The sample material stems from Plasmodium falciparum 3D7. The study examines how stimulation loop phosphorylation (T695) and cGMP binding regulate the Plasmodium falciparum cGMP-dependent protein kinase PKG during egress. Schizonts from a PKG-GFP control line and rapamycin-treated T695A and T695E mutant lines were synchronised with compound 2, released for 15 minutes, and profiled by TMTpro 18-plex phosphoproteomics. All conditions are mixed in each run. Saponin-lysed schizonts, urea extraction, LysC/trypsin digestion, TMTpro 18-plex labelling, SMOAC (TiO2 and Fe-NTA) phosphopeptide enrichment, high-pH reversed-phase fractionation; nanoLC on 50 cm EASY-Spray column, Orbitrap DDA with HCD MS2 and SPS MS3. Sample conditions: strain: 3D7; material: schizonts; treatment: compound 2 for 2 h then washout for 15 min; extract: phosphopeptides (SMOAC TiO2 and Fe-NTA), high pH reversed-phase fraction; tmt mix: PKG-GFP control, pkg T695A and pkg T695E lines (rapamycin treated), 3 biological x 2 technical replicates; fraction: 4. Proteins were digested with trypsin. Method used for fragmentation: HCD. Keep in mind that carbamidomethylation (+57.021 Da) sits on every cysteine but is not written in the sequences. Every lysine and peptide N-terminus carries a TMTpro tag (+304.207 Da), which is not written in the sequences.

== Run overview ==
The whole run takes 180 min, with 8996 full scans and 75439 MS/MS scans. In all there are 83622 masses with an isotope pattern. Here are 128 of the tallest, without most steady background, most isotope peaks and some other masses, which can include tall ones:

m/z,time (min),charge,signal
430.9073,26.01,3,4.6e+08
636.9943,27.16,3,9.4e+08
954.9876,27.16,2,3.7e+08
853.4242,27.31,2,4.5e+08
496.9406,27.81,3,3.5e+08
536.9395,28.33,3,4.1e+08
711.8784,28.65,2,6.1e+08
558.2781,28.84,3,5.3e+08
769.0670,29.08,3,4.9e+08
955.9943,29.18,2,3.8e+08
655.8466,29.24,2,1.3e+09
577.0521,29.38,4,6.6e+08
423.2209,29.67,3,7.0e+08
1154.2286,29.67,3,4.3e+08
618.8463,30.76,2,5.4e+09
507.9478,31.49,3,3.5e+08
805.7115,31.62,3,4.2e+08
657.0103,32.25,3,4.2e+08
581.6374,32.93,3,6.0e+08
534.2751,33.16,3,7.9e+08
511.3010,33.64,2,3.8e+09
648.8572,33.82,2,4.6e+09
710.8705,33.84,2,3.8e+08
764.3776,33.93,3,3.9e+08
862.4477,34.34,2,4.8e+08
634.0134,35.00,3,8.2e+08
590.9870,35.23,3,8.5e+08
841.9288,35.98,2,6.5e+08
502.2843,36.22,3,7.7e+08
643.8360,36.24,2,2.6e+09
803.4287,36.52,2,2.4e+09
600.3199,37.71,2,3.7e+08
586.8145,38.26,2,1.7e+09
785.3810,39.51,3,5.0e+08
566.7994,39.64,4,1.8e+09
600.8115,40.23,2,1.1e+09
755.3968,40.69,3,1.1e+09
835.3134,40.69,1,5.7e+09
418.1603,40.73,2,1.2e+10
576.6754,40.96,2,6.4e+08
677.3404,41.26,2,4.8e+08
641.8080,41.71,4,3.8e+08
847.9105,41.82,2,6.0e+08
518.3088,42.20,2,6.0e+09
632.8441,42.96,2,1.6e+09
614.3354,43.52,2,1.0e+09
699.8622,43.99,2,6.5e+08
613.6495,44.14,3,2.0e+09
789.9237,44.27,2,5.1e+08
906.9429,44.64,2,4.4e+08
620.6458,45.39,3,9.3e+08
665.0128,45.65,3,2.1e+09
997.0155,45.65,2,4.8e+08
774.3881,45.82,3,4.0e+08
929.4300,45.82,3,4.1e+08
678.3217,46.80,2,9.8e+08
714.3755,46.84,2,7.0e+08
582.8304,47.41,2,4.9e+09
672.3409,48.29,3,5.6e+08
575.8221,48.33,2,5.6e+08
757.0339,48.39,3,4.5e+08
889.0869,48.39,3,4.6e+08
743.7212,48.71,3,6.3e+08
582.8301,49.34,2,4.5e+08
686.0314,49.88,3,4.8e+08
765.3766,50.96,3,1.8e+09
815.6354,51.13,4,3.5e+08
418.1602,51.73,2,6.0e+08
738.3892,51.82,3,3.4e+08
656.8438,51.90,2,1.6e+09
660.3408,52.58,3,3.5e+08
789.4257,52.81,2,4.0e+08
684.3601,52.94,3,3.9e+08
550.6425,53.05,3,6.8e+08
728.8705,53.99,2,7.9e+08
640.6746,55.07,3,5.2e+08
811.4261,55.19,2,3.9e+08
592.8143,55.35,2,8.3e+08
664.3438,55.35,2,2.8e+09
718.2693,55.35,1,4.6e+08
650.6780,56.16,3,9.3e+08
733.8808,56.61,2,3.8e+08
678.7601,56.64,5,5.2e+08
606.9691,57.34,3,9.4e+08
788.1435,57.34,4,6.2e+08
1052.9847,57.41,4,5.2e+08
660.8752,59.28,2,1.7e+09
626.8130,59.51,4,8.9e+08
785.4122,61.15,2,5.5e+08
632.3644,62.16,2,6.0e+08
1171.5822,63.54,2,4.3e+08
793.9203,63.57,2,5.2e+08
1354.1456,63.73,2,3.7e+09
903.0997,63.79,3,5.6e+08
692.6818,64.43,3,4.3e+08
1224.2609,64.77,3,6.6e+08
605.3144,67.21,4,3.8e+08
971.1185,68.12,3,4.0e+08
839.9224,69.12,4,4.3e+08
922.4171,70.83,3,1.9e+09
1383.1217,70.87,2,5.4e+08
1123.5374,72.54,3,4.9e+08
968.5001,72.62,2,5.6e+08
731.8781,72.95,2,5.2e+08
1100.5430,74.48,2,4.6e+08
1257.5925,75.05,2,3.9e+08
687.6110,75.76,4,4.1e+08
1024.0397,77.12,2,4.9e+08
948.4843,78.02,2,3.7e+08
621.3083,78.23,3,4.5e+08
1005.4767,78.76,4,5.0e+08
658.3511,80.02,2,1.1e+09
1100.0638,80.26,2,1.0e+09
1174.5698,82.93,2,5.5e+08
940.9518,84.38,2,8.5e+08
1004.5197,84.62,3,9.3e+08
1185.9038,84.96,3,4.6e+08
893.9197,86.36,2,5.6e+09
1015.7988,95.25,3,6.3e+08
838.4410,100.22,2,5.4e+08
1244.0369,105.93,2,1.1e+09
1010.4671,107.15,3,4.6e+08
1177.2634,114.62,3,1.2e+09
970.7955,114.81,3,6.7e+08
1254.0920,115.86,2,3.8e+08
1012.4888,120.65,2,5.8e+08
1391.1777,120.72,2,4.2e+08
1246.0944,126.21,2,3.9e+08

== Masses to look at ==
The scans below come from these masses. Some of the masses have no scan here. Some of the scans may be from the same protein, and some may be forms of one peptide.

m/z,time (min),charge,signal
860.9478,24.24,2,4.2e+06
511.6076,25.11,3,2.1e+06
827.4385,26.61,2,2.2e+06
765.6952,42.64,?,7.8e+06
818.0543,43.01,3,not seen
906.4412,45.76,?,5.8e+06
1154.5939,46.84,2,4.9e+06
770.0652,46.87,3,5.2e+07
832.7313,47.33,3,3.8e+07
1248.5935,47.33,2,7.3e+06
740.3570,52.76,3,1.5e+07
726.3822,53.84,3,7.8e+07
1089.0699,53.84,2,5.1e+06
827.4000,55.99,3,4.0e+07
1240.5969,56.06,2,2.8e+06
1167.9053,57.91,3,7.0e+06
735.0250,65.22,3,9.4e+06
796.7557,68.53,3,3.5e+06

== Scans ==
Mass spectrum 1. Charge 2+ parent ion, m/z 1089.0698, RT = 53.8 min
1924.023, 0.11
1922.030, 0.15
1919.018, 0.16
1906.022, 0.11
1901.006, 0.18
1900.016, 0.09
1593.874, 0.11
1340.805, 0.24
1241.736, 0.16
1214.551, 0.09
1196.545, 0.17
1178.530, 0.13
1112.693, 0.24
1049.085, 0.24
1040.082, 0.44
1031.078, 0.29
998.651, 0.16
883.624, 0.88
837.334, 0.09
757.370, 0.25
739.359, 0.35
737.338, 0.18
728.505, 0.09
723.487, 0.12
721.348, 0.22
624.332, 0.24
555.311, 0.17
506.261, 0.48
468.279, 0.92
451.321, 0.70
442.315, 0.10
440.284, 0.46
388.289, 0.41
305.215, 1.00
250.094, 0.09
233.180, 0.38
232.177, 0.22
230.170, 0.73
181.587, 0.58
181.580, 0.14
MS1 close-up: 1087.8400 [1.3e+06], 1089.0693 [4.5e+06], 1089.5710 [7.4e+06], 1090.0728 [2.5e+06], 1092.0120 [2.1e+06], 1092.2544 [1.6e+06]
Best candidate: YSS[+79.9663]DVENDKK
Match confidence: 98%
Peak labels:
1924.023, 0.11 <n/a>
1922.030, 0.15 <n/a>
1919.018, 0.16 <n/a>
1906.022, 0.11 <n/a>
1901.006, 0.18 <n/a>
1900.016, 0.09 <n/a>
1593.874, 0.11 <n/a>
1340.805, 0.24 <y6>
1241.736, 0.16 <y5>
1214.551, 0.09 <n/a>
1196.545, 0.17 <b8-H3PO4>
1178.530, 0.13 <n/a>
1112.693, 0.24 <y4>
1049.085, 0.24 <n/a>
1040.082, 0.44 <parent-H3PO4++>
1031.078, 0.29 <n/a>
998.651, 0.16 <y3>
883.624, 0.88 <y2>
837.334, 0.09 <b4>
757.370, 0.25 <n/a>
739.359, 0.35 <b4-H3PO4>
737.338, 0.18 <n/a>
728.505, 0.09 <n/a>
723.487, 0.12 <n/a>
721.348, 0.22 <n/a>
624.332, 0.24 <b3-H3PO4>
555.311, 0.17 <b2>
506.261, 0.48 <n/a>
468.279, 0.92 <b1>
451.321, 0.70 <y1>
442.315, 0.10 <n/a>
440.284, 0.46 <a1>
388.289, 0.41 <n/a>
305.215, 1.00 <intact tag>
250.094, 0.09 <n/a>
233.180, 0.38 <n/a>
232.177, 0.22 <n/a>
230.170, 0.73 <n/a>
181.587, 0.58 <n/a>
181.580, 0.14 <n/a>

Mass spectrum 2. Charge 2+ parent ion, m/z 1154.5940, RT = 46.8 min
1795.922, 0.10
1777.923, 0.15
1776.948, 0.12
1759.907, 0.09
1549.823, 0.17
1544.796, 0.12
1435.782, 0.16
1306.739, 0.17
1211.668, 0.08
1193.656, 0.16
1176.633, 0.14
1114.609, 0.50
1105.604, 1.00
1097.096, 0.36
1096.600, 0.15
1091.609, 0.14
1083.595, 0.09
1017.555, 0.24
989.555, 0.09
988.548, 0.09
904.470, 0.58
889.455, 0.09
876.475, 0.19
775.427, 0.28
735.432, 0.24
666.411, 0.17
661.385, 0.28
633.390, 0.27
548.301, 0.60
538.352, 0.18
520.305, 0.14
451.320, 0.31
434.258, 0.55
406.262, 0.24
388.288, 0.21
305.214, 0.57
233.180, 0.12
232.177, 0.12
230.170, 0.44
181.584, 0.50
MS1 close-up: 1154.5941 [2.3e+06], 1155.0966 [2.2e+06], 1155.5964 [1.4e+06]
Best candidate: ENINEISTNRS[+79.9663]QSK
Match confidence: 75%
Lower-ranked matches: ENINEIST[+79.9663]NRSQSK - 10%; ENINEIS[+79.9663]TNRSQSK - 10%
Peak labels, taking the likeliest candidate:
1795.922, 0.10 <n/a>
1777.923, 0.15 <n/a>
1776.948, 0.12 <y13-H3PO4>
1759.907, 0.09 <n/a>
1549.823, 0.17 <y11-H3PO4>
1544.796, 0.12 <b11-H3PO4>
1435.782, 0.16 <y10-H3PO4>
1306.739, 0.17 <y9-H3PO4>
1211.668, 0.08 <n/a>
1193.656, 0.16 <y8-H3PO4>
1176.633, 0.14 <n/a>
1114.609, 0.50 <n/a>
1105.604, 1.00 <parent-H3PO4++>
1097.096, 0.36 <n/a>
1096.600, 0.15 <n/a>
1091.609, 0.14 <n/a>
1083.595, 0.09 <n/a>
1017.555, 0.24 <b6>
989.555, 0.09 <a6>
988.548, 0.09 <n/a>
904.470, 0.58 <b5>
889.455, 0.09 <n/a>
876.475, 0.19 <a5>
775.427, 0.28 <b4>
735.432, 0.24 <y4-H3PO4>
666.411, 0.17 <y3>
661.385, 0.28 <b3>
633.390, 0.27 <a3>
548.301, 0.60 <b2>
538.352, 0.18 <y2>
520.305, 0.14 <a2>
451.320, 0.31 <y1>
434.258, 0.55 <b1>
406.262, 0.24 <a1>
388.288, 0.21 <n/a>
305.214, 0.57 <intact tag>
233.180, 0.12 <n/a>
232.177, 0.12 <n/a>
230.170, 0.44 <n/a>
181.584, 0.50 <n/a>

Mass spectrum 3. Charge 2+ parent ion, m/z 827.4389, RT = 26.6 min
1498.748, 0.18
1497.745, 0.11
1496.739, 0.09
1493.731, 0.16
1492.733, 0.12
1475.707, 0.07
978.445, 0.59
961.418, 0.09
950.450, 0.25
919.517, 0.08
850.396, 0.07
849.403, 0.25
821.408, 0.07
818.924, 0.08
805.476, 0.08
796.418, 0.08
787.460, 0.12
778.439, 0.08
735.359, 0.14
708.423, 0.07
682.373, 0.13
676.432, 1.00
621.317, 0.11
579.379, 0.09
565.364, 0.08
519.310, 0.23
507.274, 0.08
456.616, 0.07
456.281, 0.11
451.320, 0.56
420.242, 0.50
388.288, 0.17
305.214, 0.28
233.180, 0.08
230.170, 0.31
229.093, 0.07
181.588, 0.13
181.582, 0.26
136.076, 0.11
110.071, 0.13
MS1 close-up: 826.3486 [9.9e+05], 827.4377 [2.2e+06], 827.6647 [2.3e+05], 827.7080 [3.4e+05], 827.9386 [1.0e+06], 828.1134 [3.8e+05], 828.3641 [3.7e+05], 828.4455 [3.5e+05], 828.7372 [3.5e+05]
Best candidate: DSNNNEPQK
Match confidence: 99%
Peak labels:
1498.748, 0.18 <n/a>
1497.745, 0.11 <n/a>
1496.739, 0.09 <n/a>
1493.731, 0.16 <n/a>
1492.733, 0.12 <n/a>
1475.707, 0.07 <n/a>
978.445, 0.59 <b6>
961.418, 0.09 <b6-NH3>
950.450, 0.25 <a6>
919.517, 0.08 <y5>
850.396, 0.07 <n/a>
849.403, 0.25 <b5>
821.408, 0.07 <a5>
818.924, 0.08 <parent-NH3++>
805.476, 0.08 <y4>
796.418, 0.08 <n/a>
787.460, 0.12 <y4-H2O>
778.439, 0.08 <n/a>
735.359, 0.14 <b4>
708.423, 0.07 <n/a>
682.373, 0.13 <n/a>
676.432, 1.00 <y3>
621.317, 0.11 <b3>
579.379, 0.09 <y2>
565.364, 0.08 <n/a>
519.310, 0.23 <n/a>
507.274, 0.08 <b2>
456.616, 0.07 <n/a>
456.281, 0.11 <n/a>
451.320, 0.56 <y1>
420.242, 0.50 <b1>
388.288, 0.17 <n/a>
305.214, 0.28 <intact tag>
233.180, 0.08 <n/a>
230.170, 0.31 <n/a>
229.093, 0.07 <internal NN>
181.588, 0.13 <n/a>
181.582, 0.26 <n/a>
136.076, 0.11 <n/a>
110.071, 0.13 <n/a>

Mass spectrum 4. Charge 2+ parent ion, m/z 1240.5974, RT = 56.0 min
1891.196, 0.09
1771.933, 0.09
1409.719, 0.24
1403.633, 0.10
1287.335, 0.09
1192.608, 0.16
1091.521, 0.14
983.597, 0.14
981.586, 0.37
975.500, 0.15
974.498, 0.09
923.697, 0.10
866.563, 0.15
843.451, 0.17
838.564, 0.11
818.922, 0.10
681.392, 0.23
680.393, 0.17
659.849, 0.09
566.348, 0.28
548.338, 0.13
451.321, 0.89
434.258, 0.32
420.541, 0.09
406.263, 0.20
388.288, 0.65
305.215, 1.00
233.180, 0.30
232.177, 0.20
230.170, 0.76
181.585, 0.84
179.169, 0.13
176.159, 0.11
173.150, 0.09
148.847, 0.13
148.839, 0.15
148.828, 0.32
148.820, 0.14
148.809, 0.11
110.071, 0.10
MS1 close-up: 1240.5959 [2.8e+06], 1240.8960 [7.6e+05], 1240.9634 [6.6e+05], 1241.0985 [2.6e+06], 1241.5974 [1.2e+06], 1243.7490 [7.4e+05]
Best candidate: EKDS[+79.9663]NEDMYNDK
Match confidence: 99%
Peak labels:
1891.196, 0.09 <n/a>
1771.933, 0.09 <n/a>
1409.719, 0.24 <n/a>
1403.633, 0.10 <n/a>
1287.335, 0.09 <n/a>
1192.608, 0.16 <n/a>
1091.521, 0.14 <n/a>
983.597, 0.14 <n/a>
981.586, 0.37 <b3>
975.500, 0.15 <n/a>
974.498, 0.09 <y5>
923.697, 0.10 <n/a>
866.563, 0.15 <b2>
843.451, 0.17 <y4>
838.564, 0.11 <a2>
818.922, 0.10 <n/a>
681.392, 0.23 <n/a>
680.393, 0.17 <y3>
659.849, 0.09 <n/a>
566.348, 0.28 <y2>
548.338, 0.13 <y2-H2O>
451.321, 0.89 <y1>
434.258, 0.32 <b1>
420.541, 0.09 <n/a>
406.263, 0.20 <a1>
388.288, 0.65 <n/a>
305.215, 1.00 <intact tag>
233.180, 0.30 <n/a>
232.177, 0.20 <n/a>
230.170, 0.76 <n/a>
181.585, 0.84 <n/a>
179.169, 0.13 <n/a>
176.159, 0.11 <n/a>
173.150, 0.09 <n/a>
148.847, 0.13 <n/a>
148.839, 0.15 <n/a>
148.828, 0.32 <n/a>
148.820, 0.14 <n/a>
148.809, 0.11 <n/a>
110.071, 0.10 <n/a>

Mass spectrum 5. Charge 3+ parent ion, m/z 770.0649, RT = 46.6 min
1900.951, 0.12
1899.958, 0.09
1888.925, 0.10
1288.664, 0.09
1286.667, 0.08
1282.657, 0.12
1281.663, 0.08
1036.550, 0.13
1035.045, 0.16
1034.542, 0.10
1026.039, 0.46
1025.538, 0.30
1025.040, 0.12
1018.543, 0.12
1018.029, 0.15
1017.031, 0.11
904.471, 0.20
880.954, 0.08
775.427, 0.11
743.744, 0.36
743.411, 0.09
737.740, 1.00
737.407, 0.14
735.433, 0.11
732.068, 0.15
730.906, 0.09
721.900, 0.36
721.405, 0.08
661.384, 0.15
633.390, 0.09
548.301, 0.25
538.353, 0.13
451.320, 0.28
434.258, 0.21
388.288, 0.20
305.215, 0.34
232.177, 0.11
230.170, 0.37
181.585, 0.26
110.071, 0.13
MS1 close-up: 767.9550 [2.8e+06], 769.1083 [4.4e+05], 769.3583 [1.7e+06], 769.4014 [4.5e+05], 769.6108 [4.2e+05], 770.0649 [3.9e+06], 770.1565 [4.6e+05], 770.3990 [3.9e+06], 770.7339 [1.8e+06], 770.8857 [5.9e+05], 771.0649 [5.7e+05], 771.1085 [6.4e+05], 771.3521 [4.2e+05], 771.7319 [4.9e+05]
Best candidate: ENINEISTNRS[+79.9663]QSK
Match confidence: 65%
Lower-ranked matches: ENINEIS[+79.9663]TNRSQSK - 20%; ENINEIST[+79.9663]NRSQSK - 10%
Peak labels, taking the likeliest candidate:
1900.951, 0.12 <n/a>
1899.958, 0.09 <n/a>
1888.925, 0.10 <n/a>
1288.664, 0.09 <n/a>
1286.667, 0.08 <n/a>
1282.657, 0.12 <n/a>
1281.663, 0.08 <n/a>
1036.550, 0.13 <n/a>
1035.045, 0.16 <n/a>
1034.542, 0.10 <n/a>
1026.039, 0.46 <n/a>
1025.538, 0.30 <n/a>
1025.040, 0.12 <n/a>
1018.543, 0.12 <n/a>
1018.029, 0.15 <n/a>
1017.031, 0.11 <n/a>
904.471, 0.20 <b5>
880.954, 0.08 <y12++>
775.427, 0.11 <b4>
743.744, 0.36 <n/a>
743.411, 0.09 <n/a>
737.740, 1.00 <n/a>
737.407, 0.14 <parent-H3PO4+++>
735.433, 0.11 <y4-H3PO4>
732.068, 0.15 <n/a>
730.906, 0.09 <n/a>
721.900, 0.36 <n/a>
721.405, 0.08 <n/a>
661.384, 0.15 <b3>
633.390, 0.09 <a3>
548.301, 0.25 <b2>
538.353, 0.13 <y2>
451.320, 0.28 <y1>
434.258, 0.21 <b1>
388.288, 0.20 <n/a>
305.215, 0.34 <intact tag>
232.177, 0.11 <n/a>
230.170, 0.37 <n/a>
181.585, 0.26 <n/a>
110.071, 0.13 <n/a>

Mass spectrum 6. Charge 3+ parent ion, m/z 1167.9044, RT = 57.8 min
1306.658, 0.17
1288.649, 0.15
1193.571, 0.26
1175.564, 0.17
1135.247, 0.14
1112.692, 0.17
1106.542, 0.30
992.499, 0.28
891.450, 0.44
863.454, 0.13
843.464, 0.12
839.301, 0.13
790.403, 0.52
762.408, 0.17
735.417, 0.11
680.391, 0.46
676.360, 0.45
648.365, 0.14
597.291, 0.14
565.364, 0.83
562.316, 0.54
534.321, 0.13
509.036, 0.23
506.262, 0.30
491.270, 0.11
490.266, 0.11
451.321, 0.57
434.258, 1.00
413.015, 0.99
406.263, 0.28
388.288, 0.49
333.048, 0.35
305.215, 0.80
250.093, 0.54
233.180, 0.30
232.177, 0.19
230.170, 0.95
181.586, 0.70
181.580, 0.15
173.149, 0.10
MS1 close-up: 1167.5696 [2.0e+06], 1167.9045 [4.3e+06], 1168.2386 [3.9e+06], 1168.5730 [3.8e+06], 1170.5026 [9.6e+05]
Best candidate: TEQISDNTYINSINYSNDIMNSDNK
Match confidence: 60%
Lower-ranked matches: anything else - 40%
Peak labels:
1306.658, 0.17 <n/a>
1288.649, 0.15 <n/a>
1193.571, 0.26 <n/a>
1175.564, 0.17 <b8-H2O>
1135.247, 0.14 <n/a>
1112.692, 0.17 <n/a>
1106.542, 0.30 <n/a>
992.499, 0.28 <n/a>
891.450, 0.44 <n/a>
863.454, 0.13 <y5-H2O>
843.464, 0.12 <n/a>
839.301, 0.13 <n/a>
790.403, 0.52 <n/a>
762.408, 0.17 <n/a>
735.417, 0.11 <n/a>
680.391, 0.46 <y3>
676.360, 0.45 <n/a>
648.365, 0.14 <n/a>
597.291, 0.14 <n/a>
565.364, 0.83 <y2>
562.316, 0.54 <n/a>
534.321, 0.13 <n/a>
509.036, 0.23 <n/a>
506.262, 0.30 <n/a>
491.270, 0.11 <n/a>
490.266, 0.11 <n/a>
451.321, 0.57 <y1>
434.258, 1.00 <n/a>
413.015, 0.99 <n/a>
406.263, 0.28 <b1>
388.288, 0.49 <n/a>
333.048, 0.35 <n/a>
305.215, 0.80 <intact tag>
250.093, 0.54 <n/a>
233.180, 0.30 <n/a>
232.177, 0.19 <n/a>
230.170, 0.95 <n/a>
181.586, 0.70 <n/a>
181.580, 0.15 <n/a>
173.149, 0.10 <n/a>

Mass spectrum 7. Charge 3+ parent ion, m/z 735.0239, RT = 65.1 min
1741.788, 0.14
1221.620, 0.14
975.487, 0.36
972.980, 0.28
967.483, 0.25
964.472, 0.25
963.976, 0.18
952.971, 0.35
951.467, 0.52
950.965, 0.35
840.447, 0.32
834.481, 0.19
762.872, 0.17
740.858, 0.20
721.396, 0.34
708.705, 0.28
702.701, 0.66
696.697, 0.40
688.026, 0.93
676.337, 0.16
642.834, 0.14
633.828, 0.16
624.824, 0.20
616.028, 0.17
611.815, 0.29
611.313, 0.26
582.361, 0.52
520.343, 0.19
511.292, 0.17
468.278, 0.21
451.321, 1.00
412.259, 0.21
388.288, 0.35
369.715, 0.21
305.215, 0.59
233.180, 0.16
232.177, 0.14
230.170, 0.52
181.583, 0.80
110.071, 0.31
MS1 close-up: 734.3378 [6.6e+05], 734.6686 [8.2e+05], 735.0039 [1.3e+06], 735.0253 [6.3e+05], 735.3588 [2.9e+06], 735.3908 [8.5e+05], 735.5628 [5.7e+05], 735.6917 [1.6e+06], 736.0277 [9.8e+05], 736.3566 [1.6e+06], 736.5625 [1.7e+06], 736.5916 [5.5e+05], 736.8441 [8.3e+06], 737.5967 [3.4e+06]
Best candidate: YRNITS[+79.9663]EDEEMK
Match confidence: 75%
Lower-ranked matches: YRNIT[+79.9663]SEDEEMK - 25%
Peak labels, taking the likeliest candidate:
1741.788, 0.14 <n/a>
1221.620, 0.14 <n/a>
975.487, 0.36 <n/a>
972.980, 0.28 <n/a>
967.483, 0.25 <n/a>
964.472, 0.25 <n/a>
963.976, 0.18 <n/a>
952.971, 0.35 <n/a>
951.467, 0.52 <n/a>
950.965, 0.35 <n/a>
840.447, 0.32 <y4>
834.481, 0.19 <b4-NH3>
762.872, 0.17 <n/a>
740.858, 0.20 <n/a>
721.396, 0.34 <b3-NH3>
708.705, 0.28 <n/a>
702.701, 0.66 <n/a>
696.697, 0.40 <n/a>
688.026, 0.93 <n/a>
676.337, 0.16 <n/a>
642.834, 0.14 <n/a>
633.828, 0.16 <n/a>
624.824, 0.20 <n/a>
616.028, 0.17 <n/a>
611.815, 0.29 <n/a>
611.313, 0.26 <n/a>
582.361, 0.52 <y2>
520.343, 0.19 <n/a>
511.292, 0.17 <b6-H3PO4++>
468.278, 0.21 <b1>
451.321, 1.00 <y1>
412.259, 0.21 <n/a>
388.288, 0.35 <n/a>
369.715, 0.21 <b3++>
305.215, 0.59 <intact tag>
233.180, 0.16 <n/a>
232.177, 0.14 <n/a>
230.170, 0.52 <n/a>
181.583, 0.80 <n/a>
110.071, 0.31 <n/a>

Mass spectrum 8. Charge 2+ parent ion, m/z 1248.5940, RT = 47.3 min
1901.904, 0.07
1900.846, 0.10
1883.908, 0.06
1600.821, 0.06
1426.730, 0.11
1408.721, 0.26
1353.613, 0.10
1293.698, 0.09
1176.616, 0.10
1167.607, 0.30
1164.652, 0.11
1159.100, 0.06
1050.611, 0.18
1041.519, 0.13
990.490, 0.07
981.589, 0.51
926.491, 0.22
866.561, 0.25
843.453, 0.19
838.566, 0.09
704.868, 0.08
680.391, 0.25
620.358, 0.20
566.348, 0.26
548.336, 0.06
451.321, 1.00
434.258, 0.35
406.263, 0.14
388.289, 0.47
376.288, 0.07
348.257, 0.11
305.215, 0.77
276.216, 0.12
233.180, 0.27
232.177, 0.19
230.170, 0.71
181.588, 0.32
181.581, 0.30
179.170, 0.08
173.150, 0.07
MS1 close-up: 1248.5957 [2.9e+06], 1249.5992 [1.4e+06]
Against scan 4, the neutral mass is about 15.99 Da heavier. The peaks in common include scan 4's b1, b2, b3, y1, y2, y3 and y4. Moved by the same mass: scan 4's y5 to 990.490.
Best candidate: EKDS[+79.9663]NEDM[+15.9949]YNDK
Match confidence: 99%
Peak labels:
1901.904, 0.07 <n/a>
1900.846, 0.10 <n/a>
1883.908, 0.06 <n/a>
1600.821, 0.06 <n/a>
1426.730, 0.11 <n/a>
1408.721, 0.26 <b7-H3PO4>
1353.613, 0.10 <n/a>
1293.698, 0.09 <b6-H3PO4>
1176.616, 0.10 <n/a>
1167.607, 0.30 <n/a>
1164.652, 0.11 <b5-H3PO4>
1159.100, 0.06 <n/a>
1050.611, 0.18 <b4-H3PO4>
1041.519, 0.13 <y6-CH4SO>
990.490, 0.07 <y5>
981.589, 0.51 <b3>
926.491, 0.22 <y5-CH4SO>
866.561, 0.25 <b2>
843.453, 0.19 <y4>
838.566, 0.09 <a2>
704.868, 0.08 <b7-H3PO4++>
680.391, 0.25 <y3>
620.358, 0.20 <n/a>
566.348, 0.26 <y2>
548.336, 0.06 <y2-H2O>
451.321, 1.00 <y1>
434.258, 0.35 <b1>
406.263, 0.14 <a1>
388.289, 0.47 <n/a>
376.288, 0.07 <n/a>
348.257, 0.11 <n/a>
305.215, 0.77 <intact tag>
276.216, 0.12 <n/a>
233.180, 0.27 <n/a>
232.177, 0.19 <n/a>
230.170, 0.71 <n/a>
181.588, 0.32 <n/a>
181.581, 0.30 <n/a>
179.170, 0.08 <n/a>
173.150, 0.07 <n/a>

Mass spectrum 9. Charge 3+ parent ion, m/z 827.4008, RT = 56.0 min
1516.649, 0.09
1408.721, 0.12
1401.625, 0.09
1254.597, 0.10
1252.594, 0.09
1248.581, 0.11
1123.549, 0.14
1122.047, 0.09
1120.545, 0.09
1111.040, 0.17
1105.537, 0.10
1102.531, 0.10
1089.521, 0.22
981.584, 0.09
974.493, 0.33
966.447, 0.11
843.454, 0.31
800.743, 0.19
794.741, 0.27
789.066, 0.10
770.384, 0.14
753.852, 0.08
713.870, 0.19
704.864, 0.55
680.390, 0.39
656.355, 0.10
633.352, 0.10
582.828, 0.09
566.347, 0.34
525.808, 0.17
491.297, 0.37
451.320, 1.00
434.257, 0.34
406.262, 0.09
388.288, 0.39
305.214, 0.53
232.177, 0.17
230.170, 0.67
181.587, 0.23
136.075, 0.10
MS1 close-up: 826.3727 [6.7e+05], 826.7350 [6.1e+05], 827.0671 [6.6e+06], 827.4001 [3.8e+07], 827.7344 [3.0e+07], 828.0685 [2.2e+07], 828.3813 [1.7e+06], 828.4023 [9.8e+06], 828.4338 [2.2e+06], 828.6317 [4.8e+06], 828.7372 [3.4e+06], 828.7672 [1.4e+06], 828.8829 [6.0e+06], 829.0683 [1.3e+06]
The same neutral mass as scan 4, at another charge and at about the same time. Recurring here: scan 4's b1, b3, y1, y2, y3, y4 and y5.
Best candidate: EKDS[+79.9663]NEDMYNDK
Match confidence: 99%
Peak labels:
1516.649, 0.09 <y10-H3PO4>
1408.721, 0.12 <b7-H3PO4>
1401.625, 0.09 <y9-H3PO4>
1254.597, 0.10 <n/a>
1252.594, 0.09 <n/a>
1248.581, 0.11 <n/a>
1123.549, 0.14 <n/a>
1122.047, 0.09 <n/a>
1120.545, 0.09 <n/a>
1111.040, 0.17 <n/a>
1105.537, 0.10 <n/a>
1102.531, 0.10 <n/a>
1089.521, 0.22 <y6>
981.584, 0.09 <b3>
974.493, 0.33 <y5>
966.447, 0.11 <b11-H3PO4++>
843.454, 0.31 <y4>
800.743, 0.19 <n/a>
794.741, 0.27 <parent-H3PO4+++>
789.066, 0.10 <n/a>
770.384, 0.14 <b8-H3PO4++>
753.852, 0.08 <b7++>
713.870, 0.19 <n/a>
704.864, 0.55 <b7-H3PO4++>
680.390, 0.39 <y3>
656.355, 0.10 <n/a>
633.352, 0.10 <n/a>
582.828, 0.09 <b5-H3PO4++>
566.347, 0.34 <y2>
525.808, 0.17 <b4-H3PO4++>
491.297, 0.37 <b3++>
451.320, 1.00 <y1>
434.257, 0.34 <b1>
406.262, 0.09 <a1>
388.288, 0.39 <n/a>
305.214, 0.53 <intact tag>
232.177, 0.17 <n/a>
230.170, 0.67 <n/a>
181.587, 0.23 <n/a>
136.075, 0.10 <imm. Y>

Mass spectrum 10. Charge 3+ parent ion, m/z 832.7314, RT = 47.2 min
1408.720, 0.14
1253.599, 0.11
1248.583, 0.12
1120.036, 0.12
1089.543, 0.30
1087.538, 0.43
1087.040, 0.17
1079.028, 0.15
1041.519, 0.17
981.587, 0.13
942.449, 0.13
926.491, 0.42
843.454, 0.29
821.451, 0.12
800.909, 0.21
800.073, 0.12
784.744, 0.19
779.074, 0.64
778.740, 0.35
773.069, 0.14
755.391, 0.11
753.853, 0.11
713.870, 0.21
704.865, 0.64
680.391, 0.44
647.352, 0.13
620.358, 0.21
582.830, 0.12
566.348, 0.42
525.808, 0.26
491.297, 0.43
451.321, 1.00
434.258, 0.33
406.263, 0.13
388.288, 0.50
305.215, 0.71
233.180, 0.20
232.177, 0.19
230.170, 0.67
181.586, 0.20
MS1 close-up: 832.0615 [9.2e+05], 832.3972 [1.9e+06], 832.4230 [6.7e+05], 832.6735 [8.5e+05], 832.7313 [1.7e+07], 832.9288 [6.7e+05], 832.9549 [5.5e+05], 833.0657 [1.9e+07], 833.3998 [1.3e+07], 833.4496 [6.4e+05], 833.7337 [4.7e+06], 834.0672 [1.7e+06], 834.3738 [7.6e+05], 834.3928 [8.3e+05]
The same neutral mass as scan 8, at another charge and at about the same time. The peaks in common include that scan's b1, b3, y1, y2, y3 and y4.
Best candidate: EKDS[+79.9663]NEDM[+15.9949]YNDK
Match confidence: 99%
Peak labels:
1408.720, 0.14 <b7-H3PO4>
1253.599, 0.11 <n/a>
1248.583, 0.12 <n/a>
1120.036, 0.12 <n/a>
1089.543, 0.30 <n/a>
1087.538, 0.43 <n/a>
1087.040, 0.17 <n/a>
1079.028, 0.15 <n/a>
1041.519, 0.17 <y6-CH4SO>
981.587, 0.13 <b3>
942.449, 0.13 <n/a>
926.491, 0.42 <y5-CH4SO>
843.454, 0.29 <y4>
821.451, 0.12 <n/a>
800.909, 0.21 <n/a>
800.073, 0.12 <parent-H3PO4+++>
784.744, 0.19 <n/a>
779.074, 0.64 <n/a>
778.740, 0.35 <n/a>
773.069, 0.14 <n/a>
755.391, 0.11 <n/a>
753.853, 0.11 <b7++>
713.870, 0.21 <n/a>
704.865, 0.64 <b7-H3PO4++>
680.391, 0.44 <y3>
647.352, 0.13 <b6-H3PO4++>
620.358, 0.21 <n/a>
582.830, 0.12 <b5-H3PO4++>
566.348, 0.42 <y2>
525.808, 0.26 <b4-H3PO4++>
491.297, 0.43 <b3++>
451.321, 1.00 <y1>
434.258, 0.33 <b1>
406.263, 0.13 <a1>
388.288, 0.50 <n/a>
305.215, 0.71 <intact tag>
233.180, 0.20 <n/a>
232.177, 0.19 <n/a>
230.170, 0.67 <n/a>
181.586, 0.20 <n/a>

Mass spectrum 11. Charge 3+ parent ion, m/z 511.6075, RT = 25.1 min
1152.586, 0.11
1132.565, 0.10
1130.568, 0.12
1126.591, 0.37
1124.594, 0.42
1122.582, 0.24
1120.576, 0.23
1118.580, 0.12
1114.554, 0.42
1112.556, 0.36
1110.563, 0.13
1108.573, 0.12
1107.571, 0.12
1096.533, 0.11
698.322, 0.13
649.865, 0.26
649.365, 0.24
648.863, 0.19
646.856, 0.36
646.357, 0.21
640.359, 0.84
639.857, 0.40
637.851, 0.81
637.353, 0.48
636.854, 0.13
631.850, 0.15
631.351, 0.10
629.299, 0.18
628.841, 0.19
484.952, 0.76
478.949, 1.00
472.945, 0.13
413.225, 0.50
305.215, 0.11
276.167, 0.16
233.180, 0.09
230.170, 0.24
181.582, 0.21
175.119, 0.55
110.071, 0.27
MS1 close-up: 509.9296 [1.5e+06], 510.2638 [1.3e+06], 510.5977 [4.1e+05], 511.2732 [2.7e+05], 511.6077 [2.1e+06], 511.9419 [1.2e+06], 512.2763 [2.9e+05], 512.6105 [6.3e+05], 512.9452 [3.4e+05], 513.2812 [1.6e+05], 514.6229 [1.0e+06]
Best candidate: KS[+79.9663]SEHTR
Match confidence: 95%
Peak labels:
1152.586, 0.11 <n/a>
1132.565, 0.10 <n/a>
1130.568, 0.12 <n/a>
1126.591, 0.37 <n/a>
1124.594, 0.42 <n/a>
1122.582, 0.24 <n/a>
1120.576, 0.23 <n/a>
1118.580, 0.12 <n/a>
1114.554, 0.42 <n/a>
1112.556, 0.36 <n/a>
1110.563, 0.13 <n/a>
1108.573, 0.12 <n/a>
1107.571, 0.12 <n/a>
1096.533, 0.11 <n/a>
698.322, 0.13 <y6-H3PO4>
649.865, 0.26 <n/a>
649.365, 0.24 <n/a>
648.863, 0.19 <n/a>
646.856, 0.36 <n/a>
646.357, 0.21 <n/a>
640.359, 0.84 <n/a>
639.857, 0.40 <n/a>
637.851, 0.81 <n/a>
637.353, 0.48 <n/a>
636.854, 0.13 <n/a>
631.850, 0.15 <n/a>
631.351, 0.10 <n/a>
629.299, 0.18 <y5>
628.841, 0.19 <n/a>
484.952, 0.76 <n/a>
478.949, 1.00 <parent-H3PO4+++>
472.945, 0.13 <n/a>
413.225, 0.50 <y3>
305.215, 0.11 <intact tag>
276.167, 0.16 <y2>
233.180, 0.09 <n/a>
230.170, 0.24 <n/a>
181.582, 0.21 <n/a>
175.119, 0.55 <y1>
110.071, 0.27 <imm. H>

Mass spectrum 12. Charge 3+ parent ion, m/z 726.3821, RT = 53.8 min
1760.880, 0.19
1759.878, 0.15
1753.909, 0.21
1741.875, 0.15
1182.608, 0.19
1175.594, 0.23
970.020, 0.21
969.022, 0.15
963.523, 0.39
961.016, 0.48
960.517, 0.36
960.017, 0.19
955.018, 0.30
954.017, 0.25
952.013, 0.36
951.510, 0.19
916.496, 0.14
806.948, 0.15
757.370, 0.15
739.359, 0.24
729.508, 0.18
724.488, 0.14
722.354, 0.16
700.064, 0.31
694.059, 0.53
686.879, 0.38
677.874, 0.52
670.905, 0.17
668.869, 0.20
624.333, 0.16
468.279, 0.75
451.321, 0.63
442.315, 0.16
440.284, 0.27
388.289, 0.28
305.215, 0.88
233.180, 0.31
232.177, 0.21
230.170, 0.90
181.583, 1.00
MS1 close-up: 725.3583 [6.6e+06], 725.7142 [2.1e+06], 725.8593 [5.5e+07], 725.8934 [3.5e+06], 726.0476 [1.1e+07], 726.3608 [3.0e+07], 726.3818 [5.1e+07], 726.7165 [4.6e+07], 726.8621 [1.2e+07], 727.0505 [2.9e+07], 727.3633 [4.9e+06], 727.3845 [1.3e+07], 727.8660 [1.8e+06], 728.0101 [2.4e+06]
Best candidate: YSS[+79.9663]DVENDKK
Match confidence: 70%
Lower-ranked matches: YS[+79.9663]SDVENDKK - 30%
Peak labels, taking the likeliest candidate:
1760.880, 0.19 <n/a>
1759.878, 0.15 <n/a>
1753.909, 0.21 <n/a>
1741.875, 0.15 <n/a>
1182.608, 0.19 <n/a>
1175.594, 0.23 <n/a>
970.020, 0.21 <n/a>
969.022, 0.15 <n/a>
963.523, 0.39 <n/a>
961.016, 0.48 <n/a>
960.517, 0.36 <n/a>
960.017, 0.19 <n/a>
955.018, 0.30 <n/a>
954.017, 0.25 <n/a>
952.013, 0.36 <n/a>
951.510, 0.19 <n/a>
916.496, 0.14 <n/a>
806.948, 0.15 <n/a>
757.370, 0.15 <n/a>
739.359, 0.24 <b4-H3PO4>
729.508, 0.18 <n/a>
724.488, 0.14 <n/a>
722.354, 0.16 <n/a>
700.064, 0.31 <n/a>
694.059, 0.53 <n/a>
686.879, 0.38 <n/a>
677.874, 0.52 <n/a>
670.905, 0.17 <y6++>
668.869, 0.20 <n/a>
624.333, 0.16 <b3-H3PO4>
468.279, 0.75 <b1>
451.321, 0.63 <y1>
442.315, 0.16 <y2++>
440.284, 0.27 <a1>
388.289, 0.28 <n/a>
305.215, 0.88 <intact tag>
233.180, 0.31 <n/a>
232.177, 0.21 <n/a>
230.170, 0.90 <n/a>
181.583, 1.00 <n/a>

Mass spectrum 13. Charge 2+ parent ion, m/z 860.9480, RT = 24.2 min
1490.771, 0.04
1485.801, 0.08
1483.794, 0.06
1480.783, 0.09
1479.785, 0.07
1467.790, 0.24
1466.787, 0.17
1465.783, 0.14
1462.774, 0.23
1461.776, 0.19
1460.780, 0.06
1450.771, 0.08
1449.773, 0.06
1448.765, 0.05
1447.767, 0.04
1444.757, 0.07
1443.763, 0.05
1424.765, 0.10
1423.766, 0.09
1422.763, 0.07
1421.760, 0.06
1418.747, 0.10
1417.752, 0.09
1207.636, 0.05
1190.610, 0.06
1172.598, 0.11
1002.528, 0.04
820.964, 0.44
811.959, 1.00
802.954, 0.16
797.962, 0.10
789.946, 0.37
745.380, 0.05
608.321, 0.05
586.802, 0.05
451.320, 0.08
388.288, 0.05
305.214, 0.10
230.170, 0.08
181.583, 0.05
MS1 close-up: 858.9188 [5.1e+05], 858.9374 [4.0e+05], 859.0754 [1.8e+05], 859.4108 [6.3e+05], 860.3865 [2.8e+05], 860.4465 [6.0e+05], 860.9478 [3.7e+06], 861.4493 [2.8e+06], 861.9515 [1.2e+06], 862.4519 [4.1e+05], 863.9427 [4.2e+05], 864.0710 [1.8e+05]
Best candidate: SSEHTRTS[+79.9663]K
Match confidence: 70%
Lower-ranked matches: SSEHTRT[+79.9663]SK - 25%; SSEHT[+79.9663]RTSK - 5%
Peak labels, taking the likeliest candidate:
1490.771, 0.04 <n/a>
1485.801, 0.08 <n/a>
1483.794, 0.06 <n/a>
1480.783, 0.09 <n/a>
1479.785, 0.07 <n/a>
1467.790, 0.24 <n/a>
1466.787, 0.17 <n/a>
1465.783, 0.14 <n/a>
1462.774, 0.23 <n/a>
1461.776, 0.19 <n/a>
1460.780, 0.06 <n/a>
1450.771, 0.08 <n/a>
1449.773, 0.06 <n/a>
1448.765, 0.05 <n/a>
1447.767, 0.04 <n/a>
1444.757, 0.07 <n/a>
1443.763, 0.05 <n/a>
1424.765, 0.10 <n/a>
1423.766, 0.09 <n/a>
1422.763, 0.07 <n/a>
1421.760, 0.06 <n/a>
1418.747, 0.10 <n/a>
1417.752, 0.09 <n/a>
1207.636, 0.05 <n/a>
1190.610, 0.06 <n/a>
1172.598, 0.11 <b8-H3PO4>
1002.528, 0.04 <b6>
820.964, 0.44 <n/a>
811.959, 1.00 <parent-H3PO4++>
802.954, 0.16 <n/a>
797.962, 0.10 <n/a>
789.946, 0.37 <n/a>
745.380, 0.05 <b4>
608.321, 0.05 <b3>
586.802, 0.05 <b8-H3PO4++>
451.320, 0.08 <y1>
388.288, 0.05 <n/a>
305.214, 0.10 <intact tag>
230.170, 0.08 <n/a>
181.583, 0.05 <n/a>

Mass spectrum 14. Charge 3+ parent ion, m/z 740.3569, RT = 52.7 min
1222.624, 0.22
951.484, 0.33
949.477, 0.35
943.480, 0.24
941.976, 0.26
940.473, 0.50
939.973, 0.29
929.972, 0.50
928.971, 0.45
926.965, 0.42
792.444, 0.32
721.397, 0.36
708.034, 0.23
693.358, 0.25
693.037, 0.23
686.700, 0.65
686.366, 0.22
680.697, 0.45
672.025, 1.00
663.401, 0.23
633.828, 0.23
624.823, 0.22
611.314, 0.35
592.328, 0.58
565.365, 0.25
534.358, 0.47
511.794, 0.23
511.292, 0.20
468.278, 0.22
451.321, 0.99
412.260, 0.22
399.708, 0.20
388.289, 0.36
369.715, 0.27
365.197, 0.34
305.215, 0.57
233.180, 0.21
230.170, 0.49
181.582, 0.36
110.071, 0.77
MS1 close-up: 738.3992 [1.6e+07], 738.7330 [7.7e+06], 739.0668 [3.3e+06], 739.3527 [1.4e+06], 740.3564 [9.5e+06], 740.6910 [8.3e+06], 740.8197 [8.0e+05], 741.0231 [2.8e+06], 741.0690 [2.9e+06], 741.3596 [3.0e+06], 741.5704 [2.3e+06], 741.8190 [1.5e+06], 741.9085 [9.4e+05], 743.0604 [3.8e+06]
Best candidate: YRNITS[+79.9663]EDEEM[+15.9949]K
Match confidence: 60%
Lower-ranked matches: YRNIT[+79.9663]SEDEEM[+15.9949]K - 30%
Peak labels, taking the likeliest candidate:
1222.624, 0.22 <n/a>
951.484, 0.33 <n/a>
949.477, 0.35 <n/a>
943.480, 0.24 <n/a>
941.976, 0.26 <n/a>
940.473, 0.50 <n/a>
939.973, 0.29 <n/a>
929.972, 0.50 <n/a>
928.971, 0.45 <n/a>
926.965, 0.42 <n/a>
792.444, 0.32 <y4-CH4SO>
721.397, 0.36 <b3-NH3>
708.034, 0.23 <n/a>
693.358, 0.25 <n/a>
693.037, 0.23 <n/a>
686.700, 0.65 <n/a>
686.366, 0.22 <n/a>
680.697, 0.45 <n/a>
672.025, 1.00 <n/a>
663.401, 0.23 <y3-CH4SO>
633.828, 0.23 <n/a>
624.823, 0.22 <n/a>
611.314, 0.35 <n/a>
592.328, 0.58 <n/a>
565.365, 0.25 <n/a>
534.358, 0.47 <y2-CH4SO>
511.794, 0.23 <b6-H3PO4++ M+1>
511.292, 0.20 <b6-H3PO4++>
468.278, 0.22 <b1>
451.321, 0.99 <y1>
412.260, 0.22 <n/a>
399.708, 0.20 <n/a>
388.289, 0.36 <n/a>
369.715, 0.27 <b3++>
365.197, 0.34 <n/a>
305.215, 0.57 <intact tag>
233.180, 0.21 <n/a>
230.170, 0.49 <n/a>
181.582, 0.36 <n/a>
110.071, 0.77 <n/a>

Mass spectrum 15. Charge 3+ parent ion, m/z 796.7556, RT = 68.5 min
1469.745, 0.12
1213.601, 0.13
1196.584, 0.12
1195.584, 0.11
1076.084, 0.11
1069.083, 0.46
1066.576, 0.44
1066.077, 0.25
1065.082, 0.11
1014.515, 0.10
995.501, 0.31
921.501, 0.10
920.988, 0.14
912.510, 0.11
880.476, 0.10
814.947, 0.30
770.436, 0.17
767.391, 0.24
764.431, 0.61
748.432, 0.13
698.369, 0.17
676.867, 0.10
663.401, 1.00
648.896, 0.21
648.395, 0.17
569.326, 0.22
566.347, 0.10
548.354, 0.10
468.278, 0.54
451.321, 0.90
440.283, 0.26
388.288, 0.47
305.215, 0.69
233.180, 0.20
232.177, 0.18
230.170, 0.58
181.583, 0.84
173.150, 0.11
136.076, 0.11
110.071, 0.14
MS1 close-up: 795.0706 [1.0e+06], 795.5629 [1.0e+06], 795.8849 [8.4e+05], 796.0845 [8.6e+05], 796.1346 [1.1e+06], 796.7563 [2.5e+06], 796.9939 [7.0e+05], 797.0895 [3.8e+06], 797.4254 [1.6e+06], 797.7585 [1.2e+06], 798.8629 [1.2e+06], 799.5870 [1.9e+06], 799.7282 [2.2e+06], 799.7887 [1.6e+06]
Best candidate: YTES[+79.9663]IDAEKPDK
Match confidence: 99%
Peak labels:
1469.745, 0.12 <n/a>
1213.601, 0.13 <n/a>
1196.584, 0.12 <b8-H3PO4 M+1>
1195.584, 0.11 <b8-H3PO4>
1076.084, 0.11 <n/a>
1069.083, 0.46 <n/a>
1066.576, 0.44 <n/a>
1066.077, 0.25 <n/a>
1065.082, 0.11 <n/a>
1014.515, 0.10 <n/a>
995.501, 0.31 <b6-H3PO4>
921.501, 0.10 <n/a>
920.988, 0.14 <n/a>
912.510, 0.11 <n/a>
880.476, 0.10 <b5-H3PO4>
814.947, 0.30 <n/a>
770.436, 0.17 <n/a>
767.391, 0.24 <b4-H3PO4>
764.431, 0.61 <n/a>
748.432, 0.13 <n/a>
698.369, 0.17 <b3>
676.867, 0.10 <n/a>
663.401, 1.00 <y3>
648.896, 0.21 <y6++ M+1>
648.395, 0.17 <y6++>
569.326, 0.22 <b2>
566.347, 0.10 <y2>
548.354, 0.10 <y4++>
468.278, 0.54 <b1>
451.321, 0.90 <y1>
440.283, 0.26 <a1>
388.288, 0.47 <n/a>
305.215, 0.69 <intact tag>
233.180, 0.20 <n/a>
232.177, 0.18 <n/a>
230.170, 0.58 <n/a>
181.583, 0.84 <n/a>
173.150, 0.11 <n/a>
136.076, 0.11 <imm. Y>
110.071, 0.14 <n/a>

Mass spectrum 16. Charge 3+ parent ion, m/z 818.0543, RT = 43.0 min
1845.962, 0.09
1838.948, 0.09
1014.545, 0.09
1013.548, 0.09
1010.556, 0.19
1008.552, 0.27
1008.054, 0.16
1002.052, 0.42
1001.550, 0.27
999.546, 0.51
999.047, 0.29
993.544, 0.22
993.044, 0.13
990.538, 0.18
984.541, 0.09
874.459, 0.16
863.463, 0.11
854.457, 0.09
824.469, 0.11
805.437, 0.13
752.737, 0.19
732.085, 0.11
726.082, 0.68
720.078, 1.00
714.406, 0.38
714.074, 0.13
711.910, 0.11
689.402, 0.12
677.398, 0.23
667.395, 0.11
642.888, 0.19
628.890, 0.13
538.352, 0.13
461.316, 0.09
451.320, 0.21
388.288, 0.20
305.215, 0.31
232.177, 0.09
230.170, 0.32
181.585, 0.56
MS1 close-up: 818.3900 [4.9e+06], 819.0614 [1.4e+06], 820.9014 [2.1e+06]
Best candidate: RNNYKS[+79.9663]S[+79.9663]S[+79.9663]ESK
Match confidence: 90%
Peak labels:
1845.962, 0.09 <n/a>
1838.948, 0.09 <n/a>
1014.545, 0.09 <n/a>
1013.548, 0.09 <n/a>
1010.556, 0.19 <n/a>
1008.552, 0.27 <n/a>
1008.054, 0.16 <n/a>
1002.052, 0.42 <n/a>
1001.550, 0.27 <n/a>
999.546, 0.51 <n/a>
999.047, 0.29 <n/a>
993.544, 0.22 <n/a>
993.044, 0.13 <n/a>
990.538, 0.18 <n/a>
984.541, 0.09 <n/a>
874.459, 0.16 <n/a>
863.463, 0.11 <n/a>
854.457, 0.09 <n/a>
824.469, 0.11 <n/a>
805.437, 0.13 <n/a>
752.737, 0.19 <n/a>
732.085, 0.11 <n/a>
726.082, 0.68 <n/a>
720.078, 1.00 <n/a>
714.406, 0.38 <n/a>
714.074, 0.13 <n/a>
711.910, 0.11 <n/a>
689.402, 0.12 <b3>
677.398, 0.23 <b6-H3PO4++>
667.395, 0.11 <y3>
642.888, 0.19 <b5++>
628.890, 0.13 <n/a>
538.352, 0.13 <y2>
461.316, 0.09 <b1>
451.320, 0.21 <y1>
388.288, 0.20 <n/a>
305.215, 0.31 <intact tag>
232.177, 0.09 <n/a>
230.170, 0.32 <n/a>
181.585, 0.56 <n/a>

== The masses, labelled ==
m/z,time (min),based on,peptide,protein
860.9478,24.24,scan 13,SSEHTRTS[+79.9663]K (site uncertain),"FHA domain-containing protein, putative (Q8IEN7)"
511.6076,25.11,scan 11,KS[+79.9663]SEHTR,"FHA domain-containing protein, putative (Q8IEN7)"
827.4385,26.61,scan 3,DSNNNEPQK,"FHA domain-containing protein, putative (Q8IEN7)"
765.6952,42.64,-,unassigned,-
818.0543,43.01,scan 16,RNNYKS[+79.9663]S[+79.9663]S[+79.9663]ESK,"FHA domain-containing protein, putative (Q8IEN7)"
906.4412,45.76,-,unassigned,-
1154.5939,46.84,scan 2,ENINEISTNRS[+79.9663]QSK (site uncertain),"FHA domain-containing protein, putative (Q8IEN7)"
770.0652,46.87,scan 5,ENINEISTNRS[+79.9663]QSK (site uncertain),"FHA domain-containing protein, putative (Q8IEN7)"
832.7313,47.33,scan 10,EKDS[+79.9663]NEDM[+15.9949]YNDK,"FHA domain-containing protein, putative (Q8IEN7)"
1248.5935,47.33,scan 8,EKDS[+79.9663]NEDM[+15.9949]YNDK,"FHA domain-containing protein, putative (Q8IEN7)"
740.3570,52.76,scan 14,YRNITS[+79.9663]EDEEM[+15.9949]K (site uncertain),"FHA domain-containing protein, putative (Q8IEN7)"
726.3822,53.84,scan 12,YSS[+79.9663]DVENDKK (site uncertain),"FHA domain-containing protein, putative (Q8IEN7)"
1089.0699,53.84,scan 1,YSS[+79.9663]DVENDKK,"FHA domain-containing protein, putative (Q8IEN7)"
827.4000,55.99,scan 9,EKDS[+79.9663]NEDMYNDK,"FHA domain-containing protein, putative (Q8IEN7)"
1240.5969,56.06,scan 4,EKDS[+79.9663]NEDMYNDK,"FHA domain-containing protein, putative (Q8IEN7)"
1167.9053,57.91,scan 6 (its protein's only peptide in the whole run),TEQISDNTYINSINYSNDIMNSDNK (uncertain),"Uncharacterized protein (Q8IEC7), if the peptide is right (rests on one peptide)"
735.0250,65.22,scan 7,YRNITS[+79.9663]EDEEMK (site uncertain),"FHA domain-containing protein, putative (Q8IEN7)"
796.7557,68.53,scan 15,YTES[+79.9663]IDAEKPDK,"FHA domain-containing protein, putative (Q8IEN7)"

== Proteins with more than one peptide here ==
- Scans 1, 2, 3, 4, 5, 7, 8, 9, 10, 11, 12, 13, 14, 15 and 16: 9 peptides of FHA domain-containing protein, putative (PF3D7_1307800, Q8IEN7). These scans cover residues 65-78, 80-91, 93-103, 241-250, 261-272, 295-304, 436-447 and 456-464 of its 561 residues.